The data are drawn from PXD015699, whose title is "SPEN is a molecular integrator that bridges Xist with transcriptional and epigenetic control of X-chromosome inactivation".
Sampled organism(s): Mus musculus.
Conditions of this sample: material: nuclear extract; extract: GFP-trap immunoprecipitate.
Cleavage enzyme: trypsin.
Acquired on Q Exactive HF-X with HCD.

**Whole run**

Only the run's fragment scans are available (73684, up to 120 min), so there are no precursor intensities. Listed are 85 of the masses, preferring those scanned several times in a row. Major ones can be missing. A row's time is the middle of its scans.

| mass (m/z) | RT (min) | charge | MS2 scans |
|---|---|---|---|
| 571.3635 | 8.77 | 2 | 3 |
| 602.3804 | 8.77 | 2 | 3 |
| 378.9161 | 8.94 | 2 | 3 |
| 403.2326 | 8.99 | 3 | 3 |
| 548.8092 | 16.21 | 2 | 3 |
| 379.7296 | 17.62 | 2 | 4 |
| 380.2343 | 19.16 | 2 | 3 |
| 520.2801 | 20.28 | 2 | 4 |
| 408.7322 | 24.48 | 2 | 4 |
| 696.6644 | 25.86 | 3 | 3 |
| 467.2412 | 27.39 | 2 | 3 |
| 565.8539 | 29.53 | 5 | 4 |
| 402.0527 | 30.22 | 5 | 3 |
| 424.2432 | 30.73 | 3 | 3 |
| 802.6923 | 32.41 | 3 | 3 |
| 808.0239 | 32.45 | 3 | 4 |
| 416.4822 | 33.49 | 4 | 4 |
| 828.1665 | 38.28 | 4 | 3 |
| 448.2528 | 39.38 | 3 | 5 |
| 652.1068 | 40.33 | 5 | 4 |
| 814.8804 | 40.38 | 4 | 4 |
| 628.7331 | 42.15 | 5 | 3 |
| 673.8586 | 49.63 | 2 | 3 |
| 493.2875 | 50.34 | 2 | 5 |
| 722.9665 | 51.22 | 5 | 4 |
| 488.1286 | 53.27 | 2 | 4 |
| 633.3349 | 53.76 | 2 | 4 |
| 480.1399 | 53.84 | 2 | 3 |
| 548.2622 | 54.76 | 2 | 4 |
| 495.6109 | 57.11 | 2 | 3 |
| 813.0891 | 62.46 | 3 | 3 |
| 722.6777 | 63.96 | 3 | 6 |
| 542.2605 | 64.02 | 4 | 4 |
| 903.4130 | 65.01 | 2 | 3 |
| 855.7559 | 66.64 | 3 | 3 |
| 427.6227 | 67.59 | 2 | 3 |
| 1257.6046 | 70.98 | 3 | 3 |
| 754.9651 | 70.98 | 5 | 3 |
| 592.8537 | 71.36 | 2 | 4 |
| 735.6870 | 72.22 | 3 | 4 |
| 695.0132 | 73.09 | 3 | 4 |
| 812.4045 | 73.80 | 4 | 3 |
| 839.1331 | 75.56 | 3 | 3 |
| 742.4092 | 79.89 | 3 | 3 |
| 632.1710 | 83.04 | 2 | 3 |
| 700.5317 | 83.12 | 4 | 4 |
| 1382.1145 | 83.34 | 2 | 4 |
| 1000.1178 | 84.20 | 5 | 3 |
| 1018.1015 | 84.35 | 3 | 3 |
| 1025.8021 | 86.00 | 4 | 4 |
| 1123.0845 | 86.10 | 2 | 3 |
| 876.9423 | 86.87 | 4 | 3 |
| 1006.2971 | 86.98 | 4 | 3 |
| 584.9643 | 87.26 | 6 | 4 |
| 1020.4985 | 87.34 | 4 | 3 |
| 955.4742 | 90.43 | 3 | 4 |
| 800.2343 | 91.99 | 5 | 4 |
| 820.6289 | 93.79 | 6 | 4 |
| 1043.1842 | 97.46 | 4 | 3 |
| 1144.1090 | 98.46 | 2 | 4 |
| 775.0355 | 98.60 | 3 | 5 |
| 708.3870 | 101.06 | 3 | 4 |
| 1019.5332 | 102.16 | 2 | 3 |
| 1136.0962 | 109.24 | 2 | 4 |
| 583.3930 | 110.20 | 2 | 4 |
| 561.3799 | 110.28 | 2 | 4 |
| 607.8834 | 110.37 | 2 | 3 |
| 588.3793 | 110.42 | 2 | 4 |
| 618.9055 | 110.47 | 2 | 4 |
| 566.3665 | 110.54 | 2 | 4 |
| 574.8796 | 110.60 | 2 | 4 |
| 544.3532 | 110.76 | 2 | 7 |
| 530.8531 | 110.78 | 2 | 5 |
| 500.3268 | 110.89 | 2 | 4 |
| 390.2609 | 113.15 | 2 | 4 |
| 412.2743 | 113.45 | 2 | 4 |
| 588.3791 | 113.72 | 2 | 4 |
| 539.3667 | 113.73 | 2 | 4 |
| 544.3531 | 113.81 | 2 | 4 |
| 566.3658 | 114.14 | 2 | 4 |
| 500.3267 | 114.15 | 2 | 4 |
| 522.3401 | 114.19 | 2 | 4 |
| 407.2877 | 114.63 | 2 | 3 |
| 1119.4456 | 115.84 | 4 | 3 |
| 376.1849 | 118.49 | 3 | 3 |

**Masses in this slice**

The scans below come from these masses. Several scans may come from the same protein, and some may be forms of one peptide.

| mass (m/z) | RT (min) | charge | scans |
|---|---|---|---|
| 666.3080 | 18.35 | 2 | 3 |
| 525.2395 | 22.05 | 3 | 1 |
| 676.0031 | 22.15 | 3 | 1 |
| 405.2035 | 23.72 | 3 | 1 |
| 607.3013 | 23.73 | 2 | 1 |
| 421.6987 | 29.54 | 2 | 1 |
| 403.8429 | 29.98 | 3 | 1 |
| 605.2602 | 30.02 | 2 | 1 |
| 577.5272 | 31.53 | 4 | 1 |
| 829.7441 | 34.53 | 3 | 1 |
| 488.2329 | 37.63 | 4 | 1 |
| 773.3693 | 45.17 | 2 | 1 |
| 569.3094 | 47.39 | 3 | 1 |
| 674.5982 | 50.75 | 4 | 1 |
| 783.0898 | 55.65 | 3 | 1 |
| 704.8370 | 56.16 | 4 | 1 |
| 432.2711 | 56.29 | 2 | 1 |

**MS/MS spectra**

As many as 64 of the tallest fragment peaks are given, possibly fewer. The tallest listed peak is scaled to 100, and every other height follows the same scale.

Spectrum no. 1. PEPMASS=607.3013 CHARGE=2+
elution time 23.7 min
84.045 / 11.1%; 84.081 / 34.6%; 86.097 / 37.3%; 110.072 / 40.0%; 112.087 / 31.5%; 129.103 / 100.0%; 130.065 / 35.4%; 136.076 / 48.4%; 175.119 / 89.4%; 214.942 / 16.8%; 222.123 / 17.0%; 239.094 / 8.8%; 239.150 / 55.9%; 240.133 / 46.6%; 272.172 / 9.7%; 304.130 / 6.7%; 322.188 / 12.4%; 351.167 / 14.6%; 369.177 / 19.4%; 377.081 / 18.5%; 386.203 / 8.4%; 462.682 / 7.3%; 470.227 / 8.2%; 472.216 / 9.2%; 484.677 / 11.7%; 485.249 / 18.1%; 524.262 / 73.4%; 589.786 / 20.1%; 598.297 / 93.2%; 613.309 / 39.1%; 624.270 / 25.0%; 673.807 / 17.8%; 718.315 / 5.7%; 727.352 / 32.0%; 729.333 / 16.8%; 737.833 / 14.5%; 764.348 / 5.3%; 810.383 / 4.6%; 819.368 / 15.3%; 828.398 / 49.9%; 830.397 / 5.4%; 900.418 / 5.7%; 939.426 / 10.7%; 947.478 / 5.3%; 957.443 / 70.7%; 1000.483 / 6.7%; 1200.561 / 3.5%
Fragment matches:
y1 +R	175.119
y2 +F	322.188
y3 +Y	485.249
y5 +GA	613.309
y6 +N	727.352
y7 +T	828.398
y8 +E	957.443
b3 +QKE	386.203
y7-H2O	810.383
y8-H2O	939.426
b2-H2O	239.150
b2-NH3	240.133
b3-NH3	369.177
b4-NH3	470.227
p-H2O 2+	598.297
imm. E-H2O	84.045
imm. K-NH3	84.081
imm. R-NH3	112.087
imm. Y	136.076
Top hit: QKETNGAYFR, probability 99%
Protein: Methylcytosine dioxygenase TET2 (Tet2, Q4JK59)

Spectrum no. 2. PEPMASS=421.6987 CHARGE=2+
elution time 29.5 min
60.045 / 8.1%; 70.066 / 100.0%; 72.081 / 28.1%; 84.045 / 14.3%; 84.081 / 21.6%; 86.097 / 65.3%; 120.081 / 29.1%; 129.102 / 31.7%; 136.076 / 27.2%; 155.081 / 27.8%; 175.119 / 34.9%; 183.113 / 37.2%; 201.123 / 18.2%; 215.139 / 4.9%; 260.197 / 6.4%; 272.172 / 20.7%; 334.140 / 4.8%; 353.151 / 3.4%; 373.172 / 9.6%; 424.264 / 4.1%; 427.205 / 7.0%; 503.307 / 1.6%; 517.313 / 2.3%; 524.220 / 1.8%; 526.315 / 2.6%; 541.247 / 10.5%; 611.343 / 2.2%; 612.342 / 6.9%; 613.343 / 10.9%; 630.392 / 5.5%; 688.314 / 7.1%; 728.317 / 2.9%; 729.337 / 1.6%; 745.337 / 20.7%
Fragment matches:
y1 +R	175.119
y3 +HD	427.205
y4 +N	541.247
y5 +F	688.314
y6 +G	745.337
y6 2+	373.172
b2 +PG	155.081
y4-NH3	524.220
y6-NH3	728.317
imm. P	70.066
imm. F	120.081
Top hit: PGFNHDR, probability 99%
Protein: Methylcytosine dioxygenase TET2 (Tet2, Q4JK59)

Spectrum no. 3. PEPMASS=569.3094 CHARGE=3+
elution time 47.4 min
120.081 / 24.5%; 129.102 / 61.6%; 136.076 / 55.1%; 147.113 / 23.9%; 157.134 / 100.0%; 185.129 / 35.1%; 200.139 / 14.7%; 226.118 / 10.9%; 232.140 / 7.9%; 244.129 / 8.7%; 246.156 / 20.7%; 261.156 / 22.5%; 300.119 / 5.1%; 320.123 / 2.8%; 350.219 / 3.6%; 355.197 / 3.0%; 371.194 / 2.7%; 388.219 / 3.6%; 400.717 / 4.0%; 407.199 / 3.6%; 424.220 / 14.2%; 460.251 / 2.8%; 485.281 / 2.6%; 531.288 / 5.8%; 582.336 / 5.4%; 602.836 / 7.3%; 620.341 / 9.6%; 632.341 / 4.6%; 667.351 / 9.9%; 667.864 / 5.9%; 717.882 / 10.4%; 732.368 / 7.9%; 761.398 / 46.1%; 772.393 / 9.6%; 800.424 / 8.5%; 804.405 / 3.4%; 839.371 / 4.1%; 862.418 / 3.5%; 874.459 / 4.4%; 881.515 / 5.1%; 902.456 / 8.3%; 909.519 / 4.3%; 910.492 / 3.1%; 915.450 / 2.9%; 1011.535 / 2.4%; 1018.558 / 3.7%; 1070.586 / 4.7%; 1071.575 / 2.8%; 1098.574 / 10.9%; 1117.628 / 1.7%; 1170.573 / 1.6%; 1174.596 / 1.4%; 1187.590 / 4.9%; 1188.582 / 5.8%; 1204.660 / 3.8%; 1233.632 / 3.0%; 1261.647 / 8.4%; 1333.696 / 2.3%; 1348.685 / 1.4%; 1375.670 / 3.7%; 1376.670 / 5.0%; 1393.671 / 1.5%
Fragment matches:
y1 +K	147.113
y2 +N	261.156
y3 +Y	424.220
y5 +PV	620.341
y8 +ERL	1018.558
y9 +V	1117.628
y10 +S	1204.660
y10 2+	602.836
y11 +E	1333.696
y11 2+	667.351
y12 2+ +T	717.882
y13 2+ +S	761.398
b2 +AL	185.129
y1-H2O	129.102
y2-NH3	244.129
y3-NH3	407.199
b4-H2O	355.197
a2	157.134
imm. Y	136.076
Top hit: ALSTESVERLPVYNK, probability 99%
Protein: [Pyruvate dehydrogenase (acetyl-transferring)] kinase isozyme 1, mitochondrial (Pdk1, Q8BFP9)

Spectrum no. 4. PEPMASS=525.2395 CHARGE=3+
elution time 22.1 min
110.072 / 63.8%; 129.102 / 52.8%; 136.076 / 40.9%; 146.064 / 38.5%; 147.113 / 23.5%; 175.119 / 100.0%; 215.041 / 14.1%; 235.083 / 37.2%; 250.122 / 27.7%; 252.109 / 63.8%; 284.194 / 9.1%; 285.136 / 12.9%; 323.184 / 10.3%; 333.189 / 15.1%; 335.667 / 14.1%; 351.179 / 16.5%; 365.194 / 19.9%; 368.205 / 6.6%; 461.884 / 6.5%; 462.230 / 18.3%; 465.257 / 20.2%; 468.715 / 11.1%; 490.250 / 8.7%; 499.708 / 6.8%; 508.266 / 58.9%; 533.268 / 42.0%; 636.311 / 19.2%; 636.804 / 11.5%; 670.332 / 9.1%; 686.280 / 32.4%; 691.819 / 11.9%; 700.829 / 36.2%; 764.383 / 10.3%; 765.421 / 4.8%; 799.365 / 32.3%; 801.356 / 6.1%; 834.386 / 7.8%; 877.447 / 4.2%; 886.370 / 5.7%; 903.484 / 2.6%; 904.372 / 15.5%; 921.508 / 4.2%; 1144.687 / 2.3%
Fragment matches:
y1 +R	175.119
y3 +GT	333.189
y4 +E	462.230
y5 +A	533.268
y6 +H	670.332
y6 2+	335.667
y11 2+	636.311
y12 2+ +E	700.829
y12-H2O 2+	691.819
b7-H2O	886.370
a1	146.064
imm. H	110.072
Top hit: [+42.0106]-MEQDRTTHAEGTR, probability 99%
Protein: Methylcytosine dioxygenase TET2 (Tet2, Q4JK59)
Likely also present: NHLGSYECK [z=2] - y1 147.113, y2 250.122, b2 252.109, b3 365.194, y6 686.280, y7 799.365, b7 801.356

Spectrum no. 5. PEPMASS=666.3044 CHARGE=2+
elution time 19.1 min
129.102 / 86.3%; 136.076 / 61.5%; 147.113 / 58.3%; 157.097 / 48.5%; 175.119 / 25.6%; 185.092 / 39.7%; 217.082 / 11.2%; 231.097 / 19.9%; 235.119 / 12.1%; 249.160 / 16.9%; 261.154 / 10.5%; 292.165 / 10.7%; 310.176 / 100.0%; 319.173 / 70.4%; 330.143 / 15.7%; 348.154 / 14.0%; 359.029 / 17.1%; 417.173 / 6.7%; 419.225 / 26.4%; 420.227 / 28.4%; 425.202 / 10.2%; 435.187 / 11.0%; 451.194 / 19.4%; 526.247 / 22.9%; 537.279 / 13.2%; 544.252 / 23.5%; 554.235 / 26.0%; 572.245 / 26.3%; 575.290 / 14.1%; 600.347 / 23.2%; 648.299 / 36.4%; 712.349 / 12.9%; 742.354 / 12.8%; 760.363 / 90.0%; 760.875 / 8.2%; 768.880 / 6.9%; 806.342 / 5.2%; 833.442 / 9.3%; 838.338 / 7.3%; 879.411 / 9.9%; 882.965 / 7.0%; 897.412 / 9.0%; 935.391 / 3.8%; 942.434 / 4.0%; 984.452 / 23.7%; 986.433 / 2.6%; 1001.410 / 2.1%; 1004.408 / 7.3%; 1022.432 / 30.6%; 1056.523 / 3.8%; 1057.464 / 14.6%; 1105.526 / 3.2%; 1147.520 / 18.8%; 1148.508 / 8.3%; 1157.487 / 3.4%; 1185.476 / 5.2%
Fragment matches:
y1 +K	147.113
y2 +Y	310.176
y3 +D	425.202
y4 +T	526.247
y6 +PH	760.363
y7 +H	897.412
y8 +S	984.452
y9 +Y	1147.520
b2 +SP	185.092
b3 +Y	348.154
b4 +S	435.187
b5 +H	572.245
b9	1022.432
y1-H2O	129.102
y2-H2O	292.165
y6-H2O	742.354
y7-H2O	879.411
b3-H2O	330.143
b4-H2O	417.173
b5-H2O	554.235
a2	157.097
a5	544.252
int. TD	217.082
int. HP	235.119
int. PHTD	451.194
imm. Y	136.076
Top hit: SPYSHPHTDYK, probability 99%
Protein: Methylcytosine dioxygenase TET2 (Tet2, Q4JK59)

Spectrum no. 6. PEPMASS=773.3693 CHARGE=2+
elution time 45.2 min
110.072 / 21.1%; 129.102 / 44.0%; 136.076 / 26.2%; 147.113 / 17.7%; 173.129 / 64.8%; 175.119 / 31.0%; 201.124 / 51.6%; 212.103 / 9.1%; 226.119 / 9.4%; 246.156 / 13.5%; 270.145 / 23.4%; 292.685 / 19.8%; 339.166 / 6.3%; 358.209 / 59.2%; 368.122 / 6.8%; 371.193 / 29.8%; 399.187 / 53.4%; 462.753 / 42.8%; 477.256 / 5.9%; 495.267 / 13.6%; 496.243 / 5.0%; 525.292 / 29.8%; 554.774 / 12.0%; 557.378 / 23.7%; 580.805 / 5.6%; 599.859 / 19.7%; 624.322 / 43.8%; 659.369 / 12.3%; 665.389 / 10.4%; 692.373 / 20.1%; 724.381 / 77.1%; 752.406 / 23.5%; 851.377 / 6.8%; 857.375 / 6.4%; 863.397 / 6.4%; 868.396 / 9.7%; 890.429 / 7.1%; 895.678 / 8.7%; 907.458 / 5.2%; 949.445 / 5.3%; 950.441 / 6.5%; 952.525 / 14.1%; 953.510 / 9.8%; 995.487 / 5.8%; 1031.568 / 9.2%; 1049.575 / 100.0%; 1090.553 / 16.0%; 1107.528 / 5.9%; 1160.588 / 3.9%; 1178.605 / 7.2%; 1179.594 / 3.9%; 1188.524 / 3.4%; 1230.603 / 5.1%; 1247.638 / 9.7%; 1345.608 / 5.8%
Fragment matches:
y1 +K	147.113
y3 +PN	358.209
y4 +H	495.267
y7 +SGL	752.406
y9 +SL	952.525
y10 +P	1049.575
y10 2+	525.292
y12 +S[+79.9663]E	1345.608
b2 +TV	201.124
b3 +S[+79.9663]	368.122
b11	1188.524
y1-H2O	129.102
y4-H2O	477.256
y10-H2O	1031.568
y11-H2O 2+	580.805
y12-H3PO4	1247.638
y12-H3PO4 2+	624.322
b3-H3PO4	270.145
b4-H3PO4	399.187
b5-H3PO4	496.243
b11-H3PO4	1090.553
a2	173.129
p-H3PO4 2+	724.381
int. PN	212.103
imm. H	110.072
Top hit: TVS[+79.9663]EPSLSGLHPNK, probability 99%
Protein: Methylcytosine dioxygenase TET2 (Tet2, Q4JK59)

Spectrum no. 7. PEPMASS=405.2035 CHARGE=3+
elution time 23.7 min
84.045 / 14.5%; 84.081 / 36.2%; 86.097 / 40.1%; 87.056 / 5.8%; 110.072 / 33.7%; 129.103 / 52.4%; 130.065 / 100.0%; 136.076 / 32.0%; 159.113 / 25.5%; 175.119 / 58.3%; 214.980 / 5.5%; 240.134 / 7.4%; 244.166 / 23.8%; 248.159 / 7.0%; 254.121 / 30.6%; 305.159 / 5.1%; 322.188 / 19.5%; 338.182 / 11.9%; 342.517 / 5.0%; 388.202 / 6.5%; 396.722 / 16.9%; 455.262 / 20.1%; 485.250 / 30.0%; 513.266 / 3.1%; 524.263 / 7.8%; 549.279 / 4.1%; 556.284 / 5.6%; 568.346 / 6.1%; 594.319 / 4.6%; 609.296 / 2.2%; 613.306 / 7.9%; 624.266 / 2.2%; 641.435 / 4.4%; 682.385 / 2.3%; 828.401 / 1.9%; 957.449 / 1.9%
The same neutral mass as scan 1, in a different charge state and at about the same time. Shared peaks include scan 1's y1, y2, y3, y5, y7 and y8.
Fragment matches:
y1 +R	175.119
y2 +F	322.188
y3 +Y	485.250
y4 +A	556.284
y5 +G	613.306
y7 +TN	828.401
y8 +E	957.449
y2-NH3	305.159
b2-NH3	240.134
imm. E-H2O	84.045
imm. K-NH3	84.081
imm. N	87.056
imm. Y	136.076
Top hit: QKETNGAYFR, probability 99%
Protein: Methylcytosine dioxygenase TET2 (Tet2, Q4JK59)

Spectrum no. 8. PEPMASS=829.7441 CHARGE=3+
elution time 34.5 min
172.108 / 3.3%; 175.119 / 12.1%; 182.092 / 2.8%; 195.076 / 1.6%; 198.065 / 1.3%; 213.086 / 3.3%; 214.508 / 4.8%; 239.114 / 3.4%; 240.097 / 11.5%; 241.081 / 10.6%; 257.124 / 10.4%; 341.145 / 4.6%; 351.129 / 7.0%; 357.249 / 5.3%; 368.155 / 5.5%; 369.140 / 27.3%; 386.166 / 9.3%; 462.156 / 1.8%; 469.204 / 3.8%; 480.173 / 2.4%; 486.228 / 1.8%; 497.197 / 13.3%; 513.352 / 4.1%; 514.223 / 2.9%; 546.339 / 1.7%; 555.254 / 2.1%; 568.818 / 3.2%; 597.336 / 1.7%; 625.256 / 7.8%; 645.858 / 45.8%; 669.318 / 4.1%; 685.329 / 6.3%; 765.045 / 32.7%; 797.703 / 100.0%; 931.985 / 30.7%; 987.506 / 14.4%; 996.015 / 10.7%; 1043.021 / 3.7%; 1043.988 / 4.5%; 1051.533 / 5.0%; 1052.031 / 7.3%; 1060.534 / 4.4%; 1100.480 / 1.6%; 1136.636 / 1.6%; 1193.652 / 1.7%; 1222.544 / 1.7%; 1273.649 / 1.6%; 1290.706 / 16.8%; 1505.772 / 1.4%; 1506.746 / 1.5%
Fragment matches:
y3 +PIK	357.249
y4 +R	513.352
y9	1136.636
y9 2+	568.818
y10 +G	1193.652
y10 2+	597.336
y11 +P	1290.706
y11 2+	645.858
y16 2+	931.985
y17 2+ +Q	996.015
b2 +[-17.0265]-QE	241.081
b3 +Q	369.140
b4 +Q	497.197
b5 +Q	625.256
y17-NH3 2+	987.506
y18-NH3 2+	1051.533
b3-H2O	351.129
b4-NH3	480.173
a2	213.086
a3	341.145
a4	469.204
int. QQ	257.124
int. EQQ-H2O	368.155
int. EQQ	386.166
int. QQQT	486.228
int. EQQQ	514.223
y18-NH3 2+ isotope	1052.031
Top hit: [-17.0265]-QEQQQTQQSQPGHNQMLRPIK, probability 99%
Protein: Methylcytosine dioxygenase TET2 (Tet2, Q4JK59)

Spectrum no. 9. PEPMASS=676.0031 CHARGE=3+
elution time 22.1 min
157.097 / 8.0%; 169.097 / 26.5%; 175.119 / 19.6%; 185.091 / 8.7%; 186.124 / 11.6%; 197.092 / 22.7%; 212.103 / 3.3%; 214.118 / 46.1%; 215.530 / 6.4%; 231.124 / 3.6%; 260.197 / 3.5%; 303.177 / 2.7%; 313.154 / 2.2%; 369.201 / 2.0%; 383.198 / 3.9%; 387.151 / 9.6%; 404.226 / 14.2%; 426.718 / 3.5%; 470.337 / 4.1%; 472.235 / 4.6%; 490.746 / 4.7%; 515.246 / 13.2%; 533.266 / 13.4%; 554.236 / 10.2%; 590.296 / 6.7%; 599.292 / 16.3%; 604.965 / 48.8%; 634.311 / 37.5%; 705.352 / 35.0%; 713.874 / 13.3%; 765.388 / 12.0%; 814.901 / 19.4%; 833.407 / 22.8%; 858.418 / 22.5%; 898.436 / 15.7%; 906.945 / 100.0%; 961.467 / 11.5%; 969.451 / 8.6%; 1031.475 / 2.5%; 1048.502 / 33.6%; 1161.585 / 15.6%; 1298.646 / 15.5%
Fragment matches:
y1 +R	175.119
y2 +Q	303.177
y3 +T	404.226
y4 +E	533.266
y5 +T	634.311
y6 +A	705.352
y7 +Q	833.407
y8 +Q	961.467
y9 +S	1048.502
y10 +L	1161.585
y11 +H	1298.646
y12 2+ +K	713.874
y14 2+ +SD	814.901
y15 2+ +S	858.418
y16 2+ +P	906.945
y16 3+	604.965
b2 +VN	214.118
y8-H2O 2+	472.235
y9-NH3	1031.475
y16-NH3 2+	898.436
b2-NH3	197.092
a2	186.124
int. PS-CO	157.097
int. PS	185.091
int. NP	212.103
int. PSSD	387.151
int. PSSDK	515.246
Top hit: VNPSSDKHLSQQATETQR, probability 99%
Protein: Methylcytosine dioxygenase TET2 (Tet2, Q4JK59)

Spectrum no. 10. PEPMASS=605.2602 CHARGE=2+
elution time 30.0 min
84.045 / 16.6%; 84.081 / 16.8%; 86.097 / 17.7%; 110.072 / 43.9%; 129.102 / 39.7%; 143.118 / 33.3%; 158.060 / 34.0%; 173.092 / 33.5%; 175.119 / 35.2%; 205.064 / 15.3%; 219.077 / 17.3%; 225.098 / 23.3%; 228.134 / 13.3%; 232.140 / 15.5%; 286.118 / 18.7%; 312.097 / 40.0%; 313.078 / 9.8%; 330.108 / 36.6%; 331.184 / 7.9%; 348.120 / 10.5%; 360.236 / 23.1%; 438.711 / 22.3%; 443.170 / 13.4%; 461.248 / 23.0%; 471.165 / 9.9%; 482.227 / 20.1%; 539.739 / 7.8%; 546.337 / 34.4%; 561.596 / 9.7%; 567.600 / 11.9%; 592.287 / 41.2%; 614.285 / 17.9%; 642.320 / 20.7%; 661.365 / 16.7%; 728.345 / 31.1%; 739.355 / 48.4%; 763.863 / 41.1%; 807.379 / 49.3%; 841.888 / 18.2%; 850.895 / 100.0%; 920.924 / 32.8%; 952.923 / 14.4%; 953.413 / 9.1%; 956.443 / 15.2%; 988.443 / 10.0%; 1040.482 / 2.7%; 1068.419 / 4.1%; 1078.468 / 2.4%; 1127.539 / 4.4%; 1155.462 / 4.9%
Fragment matches:
y1 +R	175.119
y5	461.248
y6 +M	592.287
y7 +F	739.355
y8 2+ +H	438.711
y9 2+ +S	482.227
y10 +D	1078.468
y10 2+	539.739
b4	471.165
a2	219.077
a4	443.170
imm. H	110.072
Top hit: MDSHFMGAASR, probability 99%
Protein: Methylcytosine dioxygenase TET2 (Tet2, Q4JK59)

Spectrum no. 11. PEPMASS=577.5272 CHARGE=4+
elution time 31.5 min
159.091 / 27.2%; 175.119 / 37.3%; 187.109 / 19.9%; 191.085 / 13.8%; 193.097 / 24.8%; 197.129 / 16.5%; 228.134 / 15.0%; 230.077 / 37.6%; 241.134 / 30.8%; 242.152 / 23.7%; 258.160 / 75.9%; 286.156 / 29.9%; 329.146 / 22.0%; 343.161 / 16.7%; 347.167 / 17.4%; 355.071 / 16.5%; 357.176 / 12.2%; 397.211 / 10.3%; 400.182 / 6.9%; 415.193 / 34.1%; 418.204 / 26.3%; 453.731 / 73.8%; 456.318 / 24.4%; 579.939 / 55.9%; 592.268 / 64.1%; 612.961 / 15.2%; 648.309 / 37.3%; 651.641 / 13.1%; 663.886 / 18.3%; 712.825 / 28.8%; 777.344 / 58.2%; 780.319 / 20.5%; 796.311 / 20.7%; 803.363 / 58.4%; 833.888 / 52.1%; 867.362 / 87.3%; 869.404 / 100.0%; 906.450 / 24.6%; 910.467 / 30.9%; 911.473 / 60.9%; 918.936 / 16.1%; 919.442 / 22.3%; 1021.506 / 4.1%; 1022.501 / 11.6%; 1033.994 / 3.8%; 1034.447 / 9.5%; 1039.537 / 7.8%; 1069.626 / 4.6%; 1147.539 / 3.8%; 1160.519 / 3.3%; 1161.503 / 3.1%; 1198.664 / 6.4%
Fragment matches:
y1 +R	175.119
y7	906.450
y7 2+	453.731
y10 2+ +HHD	648.309
y11 2+ +E	712.825
y12 2+ +E	777.344
y13 2+ +L	833.888
y14 2+ +A	869.404
y14 3+	579.939
y15 2+ +V	918.936
y15 3+	612.961
b3 +GAL	242.152
int. NDV	329.146
int. LND	343.161
int. NDVA	400.182
y15 2+ isotope	919.442
Top hit: GALNDVALEEHHDYPNRSNR, probability 90%
Protein: Methylcytosine dioxygenase TET2 (Tet2, Q4JK59)

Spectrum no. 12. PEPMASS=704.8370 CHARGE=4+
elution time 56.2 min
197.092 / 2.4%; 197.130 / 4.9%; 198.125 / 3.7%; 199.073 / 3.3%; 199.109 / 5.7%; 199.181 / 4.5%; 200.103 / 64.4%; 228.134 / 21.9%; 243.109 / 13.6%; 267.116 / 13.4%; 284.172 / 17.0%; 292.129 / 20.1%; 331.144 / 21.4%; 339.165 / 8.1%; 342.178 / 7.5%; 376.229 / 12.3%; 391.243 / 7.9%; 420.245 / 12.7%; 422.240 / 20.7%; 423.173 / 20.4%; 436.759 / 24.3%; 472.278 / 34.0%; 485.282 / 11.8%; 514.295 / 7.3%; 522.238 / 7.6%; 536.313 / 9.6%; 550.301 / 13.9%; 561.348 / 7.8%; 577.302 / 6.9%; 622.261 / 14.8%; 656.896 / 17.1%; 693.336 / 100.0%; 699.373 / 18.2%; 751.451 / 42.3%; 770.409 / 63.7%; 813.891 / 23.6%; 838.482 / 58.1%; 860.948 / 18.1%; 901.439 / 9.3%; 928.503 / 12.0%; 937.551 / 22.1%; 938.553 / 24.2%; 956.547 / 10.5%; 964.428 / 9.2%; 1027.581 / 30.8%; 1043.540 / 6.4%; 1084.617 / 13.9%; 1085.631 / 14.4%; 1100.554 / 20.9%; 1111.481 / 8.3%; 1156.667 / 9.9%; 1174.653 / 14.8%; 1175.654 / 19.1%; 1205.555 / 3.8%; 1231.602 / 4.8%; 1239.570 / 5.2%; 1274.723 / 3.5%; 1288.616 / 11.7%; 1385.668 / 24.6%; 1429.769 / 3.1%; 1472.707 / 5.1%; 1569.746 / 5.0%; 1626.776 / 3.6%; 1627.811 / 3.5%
Fragment matches:
y3 +FQK	422.240
y4 +Q	550.301
y7 +QHL	928.503
y8 +D	1043.540
y9 +G	1100.554
y10 +M	1231.602
y11 +G	1288.616
y12 +P	1385.668
y12 2+	693.336
y13 +S	1472.707
y14 +P	1569.746
y15 +G	1626.776
y15 2+	813.891
b2 +AQ	200.103
b3 +M	331.144
b5 +YQ	622.261
int. GPSP	339.165
int. QVN	342.178
int. QMY	423.173
int. MYQV	522.238
Top hit: AQMYQVQVNQGPSPGMGDQHLQFQK, probability 99%
Protein: Methylcytosine dioxygenase TET2 (Tet2, Q4JK59)

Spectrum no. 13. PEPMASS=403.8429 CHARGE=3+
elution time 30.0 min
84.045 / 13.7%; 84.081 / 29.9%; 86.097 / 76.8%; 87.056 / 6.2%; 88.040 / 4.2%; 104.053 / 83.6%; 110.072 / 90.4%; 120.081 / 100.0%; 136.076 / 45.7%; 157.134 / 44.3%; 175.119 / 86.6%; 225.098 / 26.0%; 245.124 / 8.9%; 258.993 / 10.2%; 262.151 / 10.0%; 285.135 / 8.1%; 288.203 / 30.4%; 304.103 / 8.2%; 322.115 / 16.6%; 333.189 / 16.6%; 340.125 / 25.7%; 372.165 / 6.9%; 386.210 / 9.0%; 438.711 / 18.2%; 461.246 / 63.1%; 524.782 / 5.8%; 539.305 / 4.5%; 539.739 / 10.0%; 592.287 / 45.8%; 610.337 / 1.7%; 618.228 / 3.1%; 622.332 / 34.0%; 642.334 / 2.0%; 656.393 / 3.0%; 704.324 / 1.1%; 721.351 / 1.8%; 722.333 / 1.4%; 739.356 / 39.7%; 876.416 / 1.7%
Same neutral mass as scan 10, at another charge and at about the same time. Shared peaks include that scan's y1, y5, y6, y7, y8 2+ and y10 2+.
Fragment matches:
y1 +R	175.119
y2 +S	262.151
y3 +A	333.189
y5 +GA	461.246
y6 +M	592.287
y7 +F	739.356
y8 +H	876.416
y8 2+	438.711
y10 2+ +DS	539.739
b5	618.228
y2-NH3	245.124
y4-H2O	386.210
y7-H2O	721.351
y7-NH3	722.333
int. SH	225.098
int. HF	285.135
int. DSH-H2O	322.115
int. DSH	340.125
int. SHF	372.165
imm. D	88.040
imm. M	104.053
imm. H	110.072
imm. F	120.081
Top hit: MDSHFMGAASR, probability 99%
Protein: Methylcytosine dioxygenase TET2 (Tet2, Q4JK59)

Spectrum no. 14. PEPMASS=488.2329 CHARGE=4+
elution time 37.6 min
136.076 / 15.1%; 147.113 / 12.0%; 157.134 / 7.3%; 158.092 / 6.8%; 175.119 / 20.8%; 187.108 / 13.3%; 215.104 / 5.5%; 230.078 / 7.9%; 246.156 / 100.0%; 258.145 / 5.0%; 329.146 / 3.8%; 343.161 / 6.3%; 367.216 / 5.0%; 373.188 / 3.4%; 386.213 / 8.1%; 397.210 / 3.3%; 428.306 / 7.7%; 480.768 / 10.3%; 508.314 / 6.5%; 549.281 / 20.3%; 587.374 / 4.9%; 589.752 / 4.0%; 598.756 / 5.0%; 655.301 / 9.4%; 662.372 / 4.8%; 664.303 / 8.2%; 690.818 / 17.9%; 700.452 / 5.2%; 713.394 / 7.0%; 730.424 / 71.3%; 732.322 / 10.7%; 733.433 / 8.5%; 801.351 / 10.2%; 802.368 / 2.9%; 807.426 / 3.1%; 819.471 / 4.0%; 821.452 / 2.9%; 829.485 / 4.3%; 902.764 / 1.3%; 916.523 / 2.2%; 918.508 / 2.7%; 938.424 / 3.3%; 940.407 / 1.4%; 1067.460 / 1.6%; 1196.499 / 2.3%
Against scan 11, the neutral mass is about 357.18 Da lighter. Recurring here: that scan's y1. Shifted by that mass, divided by the ion's charge: scan 11's y7 to 549.281 (y4 here), y12 2+ to 598.756 (y9 2+ here), y13 2+ to 655.301 (y10 2+ here), y14 2+ to 690.818 (y11 2+ here).
Fragment matches:
y1 +R	175.119
y3 +PN	386.213
y4 +Y	549.281
y5 +D	664.303
y6 +H	801.351
y7 +H	938.424
y8 +E	1067.460
y9 +E	1196.499
y9 2+	598.756
y10 2+ +L	655.301
y11 2+ +A	690.818
y1-NH3	158.092
y9-H2O 2+	589.752
int. NDV	329.146
int. LND	343.161
imm. Y	136.076
Top hit: GALNDVALEEHHDYPNR, probability 99%
Protein: Methylcytosine dioxygenase TET2 (Tet2, Q4JK59)

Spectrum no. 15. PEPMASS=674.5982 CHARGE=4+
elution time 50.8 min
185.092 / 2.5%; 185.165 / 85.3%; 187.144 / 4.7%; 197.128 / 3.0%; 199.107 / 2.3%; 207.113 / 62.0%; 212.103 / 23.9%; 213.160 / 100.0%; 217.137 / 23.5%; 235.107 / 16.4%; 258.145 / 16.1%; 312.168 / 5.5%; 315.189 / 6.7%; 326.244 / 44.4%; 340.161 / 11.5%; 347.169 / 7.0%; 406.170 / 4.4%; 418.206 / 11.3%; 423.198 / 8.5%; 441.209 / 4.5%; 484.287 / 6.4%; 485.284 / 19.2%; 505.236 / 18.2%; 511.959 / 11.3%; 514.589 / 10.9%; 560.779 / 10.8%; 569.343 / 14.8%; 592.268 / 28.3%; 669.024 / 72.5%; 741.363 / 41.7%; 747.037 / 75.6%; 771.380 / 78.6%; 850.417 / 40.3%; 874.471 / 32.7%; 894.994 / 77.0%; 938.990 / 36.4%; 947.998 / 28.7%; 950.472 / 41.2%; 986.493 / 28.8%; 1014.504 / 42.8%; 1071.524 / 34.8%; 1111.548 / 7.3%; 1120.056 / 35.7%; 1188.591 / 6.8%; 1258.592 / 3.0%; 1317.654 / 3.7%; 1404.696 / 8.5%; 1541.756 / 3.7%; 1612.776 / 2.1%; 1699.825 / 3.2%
Fragment matches:
y11	1317.654
y12 +S	1404.696
y13 +H	1541.756
y13 2+	771.380
y13 3+	514.589
y15 +SA	1699.825
y15 2+	850.417
y17 2+ +TV	950.472
y19 2+ +GA	1014.504
y20 2+ +N	1071.524
y21 2+ +P	1120.056
y21 3+	747.037
b2 +IV	213.160
b3 +L	326.244
y2-H2O	258.145
a2	185.165
int. PN	212.103
int. PNGA	340.161
int. PNGAT	441.209
Top hit: IVLMPNGATVSAHSEENTRGELLEK, probability 90%
Protein: Methylcytosine dioxygenase TET2 (Tet2, Q4JK59)

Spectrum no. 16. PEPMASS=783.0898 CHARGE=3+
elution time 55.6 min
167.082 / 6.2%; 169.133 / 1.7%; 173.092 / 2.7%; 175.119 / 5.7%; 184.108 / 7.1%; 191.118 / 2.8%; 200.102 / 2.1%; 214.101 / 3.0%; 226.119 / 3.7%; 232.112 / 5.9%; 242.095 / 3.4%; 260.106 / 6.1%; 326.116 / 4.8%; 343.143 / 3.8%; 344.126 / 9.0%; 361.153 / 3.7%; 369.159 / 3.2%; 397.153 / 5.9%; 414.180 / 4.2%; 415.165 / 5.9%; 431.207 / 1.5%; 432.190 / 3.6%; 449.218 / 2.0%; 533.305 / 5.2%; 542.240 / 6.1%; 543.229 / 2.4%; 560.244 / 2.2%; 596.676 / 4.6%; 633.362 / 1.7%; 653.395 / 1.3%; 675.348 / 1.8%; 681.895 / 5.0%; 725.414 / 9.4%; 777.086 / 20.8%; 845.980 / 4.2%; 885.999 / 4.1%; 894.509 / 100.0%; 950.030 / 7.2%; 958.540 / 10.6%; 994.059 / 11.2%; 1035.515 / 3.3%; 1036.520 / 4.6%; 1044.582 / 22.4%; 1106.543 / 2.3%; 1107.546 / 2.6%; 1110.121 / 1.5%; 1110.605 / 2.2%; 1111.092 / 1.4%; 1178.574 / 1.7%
Fragment matches:
y1 +R	175.119
y11 2+	653.395
y12 2+ +G	681.895
y13 2+ +S	725.414
y15 2+ +QL	845.980
y16 2+ +P	894.509
y17 2+ +Q	958.540
y18 2+ +A	994.059
y19 2+ +T	1044.582
b2 +QM	260.106
b3 +T	361.153
b4 +A	432.190
b5 +Q	560.244
y16-NH3 2+	885.999
y17-NH3 2+	950.030
b2-H2O	242.095
b3-H2O	343.143
b3-NH3	344.126
b4-H2O	414.180
b4-NH3	415.165
b5-H2O	542.240
b5-NH3	543.229
a2	232.112
p-H2O 3+	777.086
int. TA	173.092
int. AQ	200.102
int. QP	226.119
Top hit: QMTAQPQLSGPVIRQPPTLQ[+0.9840]R, probability 50% or QMTAQPQLSGPVIRQ[+0.9840]PPTLQR, probability 40%
Protein: Methylcytosine dioxygenase TET2 (Tet2, Q4JK59)

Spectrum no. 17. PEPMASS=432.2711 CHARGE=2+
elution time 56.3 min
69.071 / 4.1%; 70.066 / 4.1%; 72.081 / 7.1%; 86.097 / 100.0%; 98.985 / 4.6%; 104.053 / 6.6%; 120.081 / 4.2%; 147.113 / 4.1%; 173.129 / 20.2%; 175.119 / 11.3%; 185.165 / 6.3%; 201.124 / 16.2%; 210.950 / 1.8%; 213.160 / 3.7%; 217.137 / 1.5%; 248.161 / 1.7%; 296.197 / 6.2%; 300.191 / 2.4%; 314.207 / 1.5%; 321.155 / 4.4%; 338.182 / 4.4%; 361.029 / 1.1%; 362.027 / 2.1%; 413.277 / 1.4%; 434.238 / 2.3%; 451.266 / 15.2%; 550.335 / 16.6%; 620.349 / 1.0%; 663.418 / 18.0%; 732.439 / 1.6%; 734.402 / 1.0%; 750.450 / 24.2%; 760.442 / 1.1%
Fragment matches:
y1 +R	175.119
y2 +Y	338.182
y3 +L	451.266
y4 +V	550.335
y5 +L	663.418
y6 +S	750.450
b2 +IS	201.124
b3 +L	314.207
b4 +V	413.277
y2-NH3	321.155
y3-NH3	434.238
y6-H2O	732.439
b3-H2O	296.197
a2	173.129
int. LV-CO	185.165
int. LV	213.160
int. SLV	300.191
imm. V	72.081
imm. L/I	86.097
Top hit: ISLVLYR, probability 99%
Protein: Methylcytosine dioxygenase TET2 (Tet2, Q4JK59)

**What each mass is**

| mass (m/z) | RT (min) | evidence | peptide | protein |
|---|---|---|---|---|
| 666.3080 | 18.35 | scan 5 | SPYSHPHTDYK | Tet2 |
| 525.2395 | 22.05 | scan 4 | [+42.0106]-MEQDRTTHAEGTR | Tet2 |
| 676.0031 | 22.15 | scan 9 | VNPSSDKHLSQQATETQR | Tet2 |
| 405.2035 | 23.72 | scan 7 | QKETNGAYFR | Tet2 |
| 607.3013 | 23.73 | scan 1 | QKETNGAYFR | Tet2 |
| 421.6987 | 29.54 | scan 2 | PGFNHDR | Tet2 |
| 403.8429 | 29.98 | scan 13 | MDSHFMGAASR | Tet2 |
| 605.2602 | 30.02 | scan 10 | MDSHFMGAASR | Tet2 |
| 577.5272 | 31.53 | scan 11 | GALNDVALEEHHDYPNRSNR | Tet2 |
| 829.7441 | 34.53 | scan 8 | [-17.0265]-QEQQQTQQSQPGHNQMLRPIK | Tet2 |
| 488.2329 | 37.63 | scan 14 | GALNDVALEEHHDYPNR | Tet2 |
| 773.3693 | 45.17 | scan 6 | TVS[+79.9663]EPSLSGLHPNK | Tet2 |
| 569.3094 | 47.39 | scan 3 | ALSTESVERLPVYNK | Pdk1 |
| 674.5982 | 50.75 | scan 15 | IVLMPNGATVSAHSEENTRGELLEK | Tet2 |
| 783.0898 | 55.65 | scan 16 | QMTAQPQLSGPVIRQPPTLQ[+0.9840]R (site uncertain) | Tet2 |
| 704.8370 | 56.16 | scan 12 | AQMYQVQVNQGPSPGMGDQHLQFQK | Tet2 |
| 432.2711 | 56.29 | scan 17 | ISLVLYR | Tet2 |

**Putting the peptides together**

- Scans 1, 2, 4, 5, 6, 7, 8, 9, 10, 11, 12, 13, 14, 15, 16 and 17: 14 peptides of Methylcytosine dioxygenase TET2 (Tet2, Q4JK59). These scans cover residues 1-13, 95-108, 194-218, 356-365, 402-421, 591-615, 647-664, 907-927, 1426-1446, 1654-1675, 1719-1725 and 1811-1817 of its 1912 residues.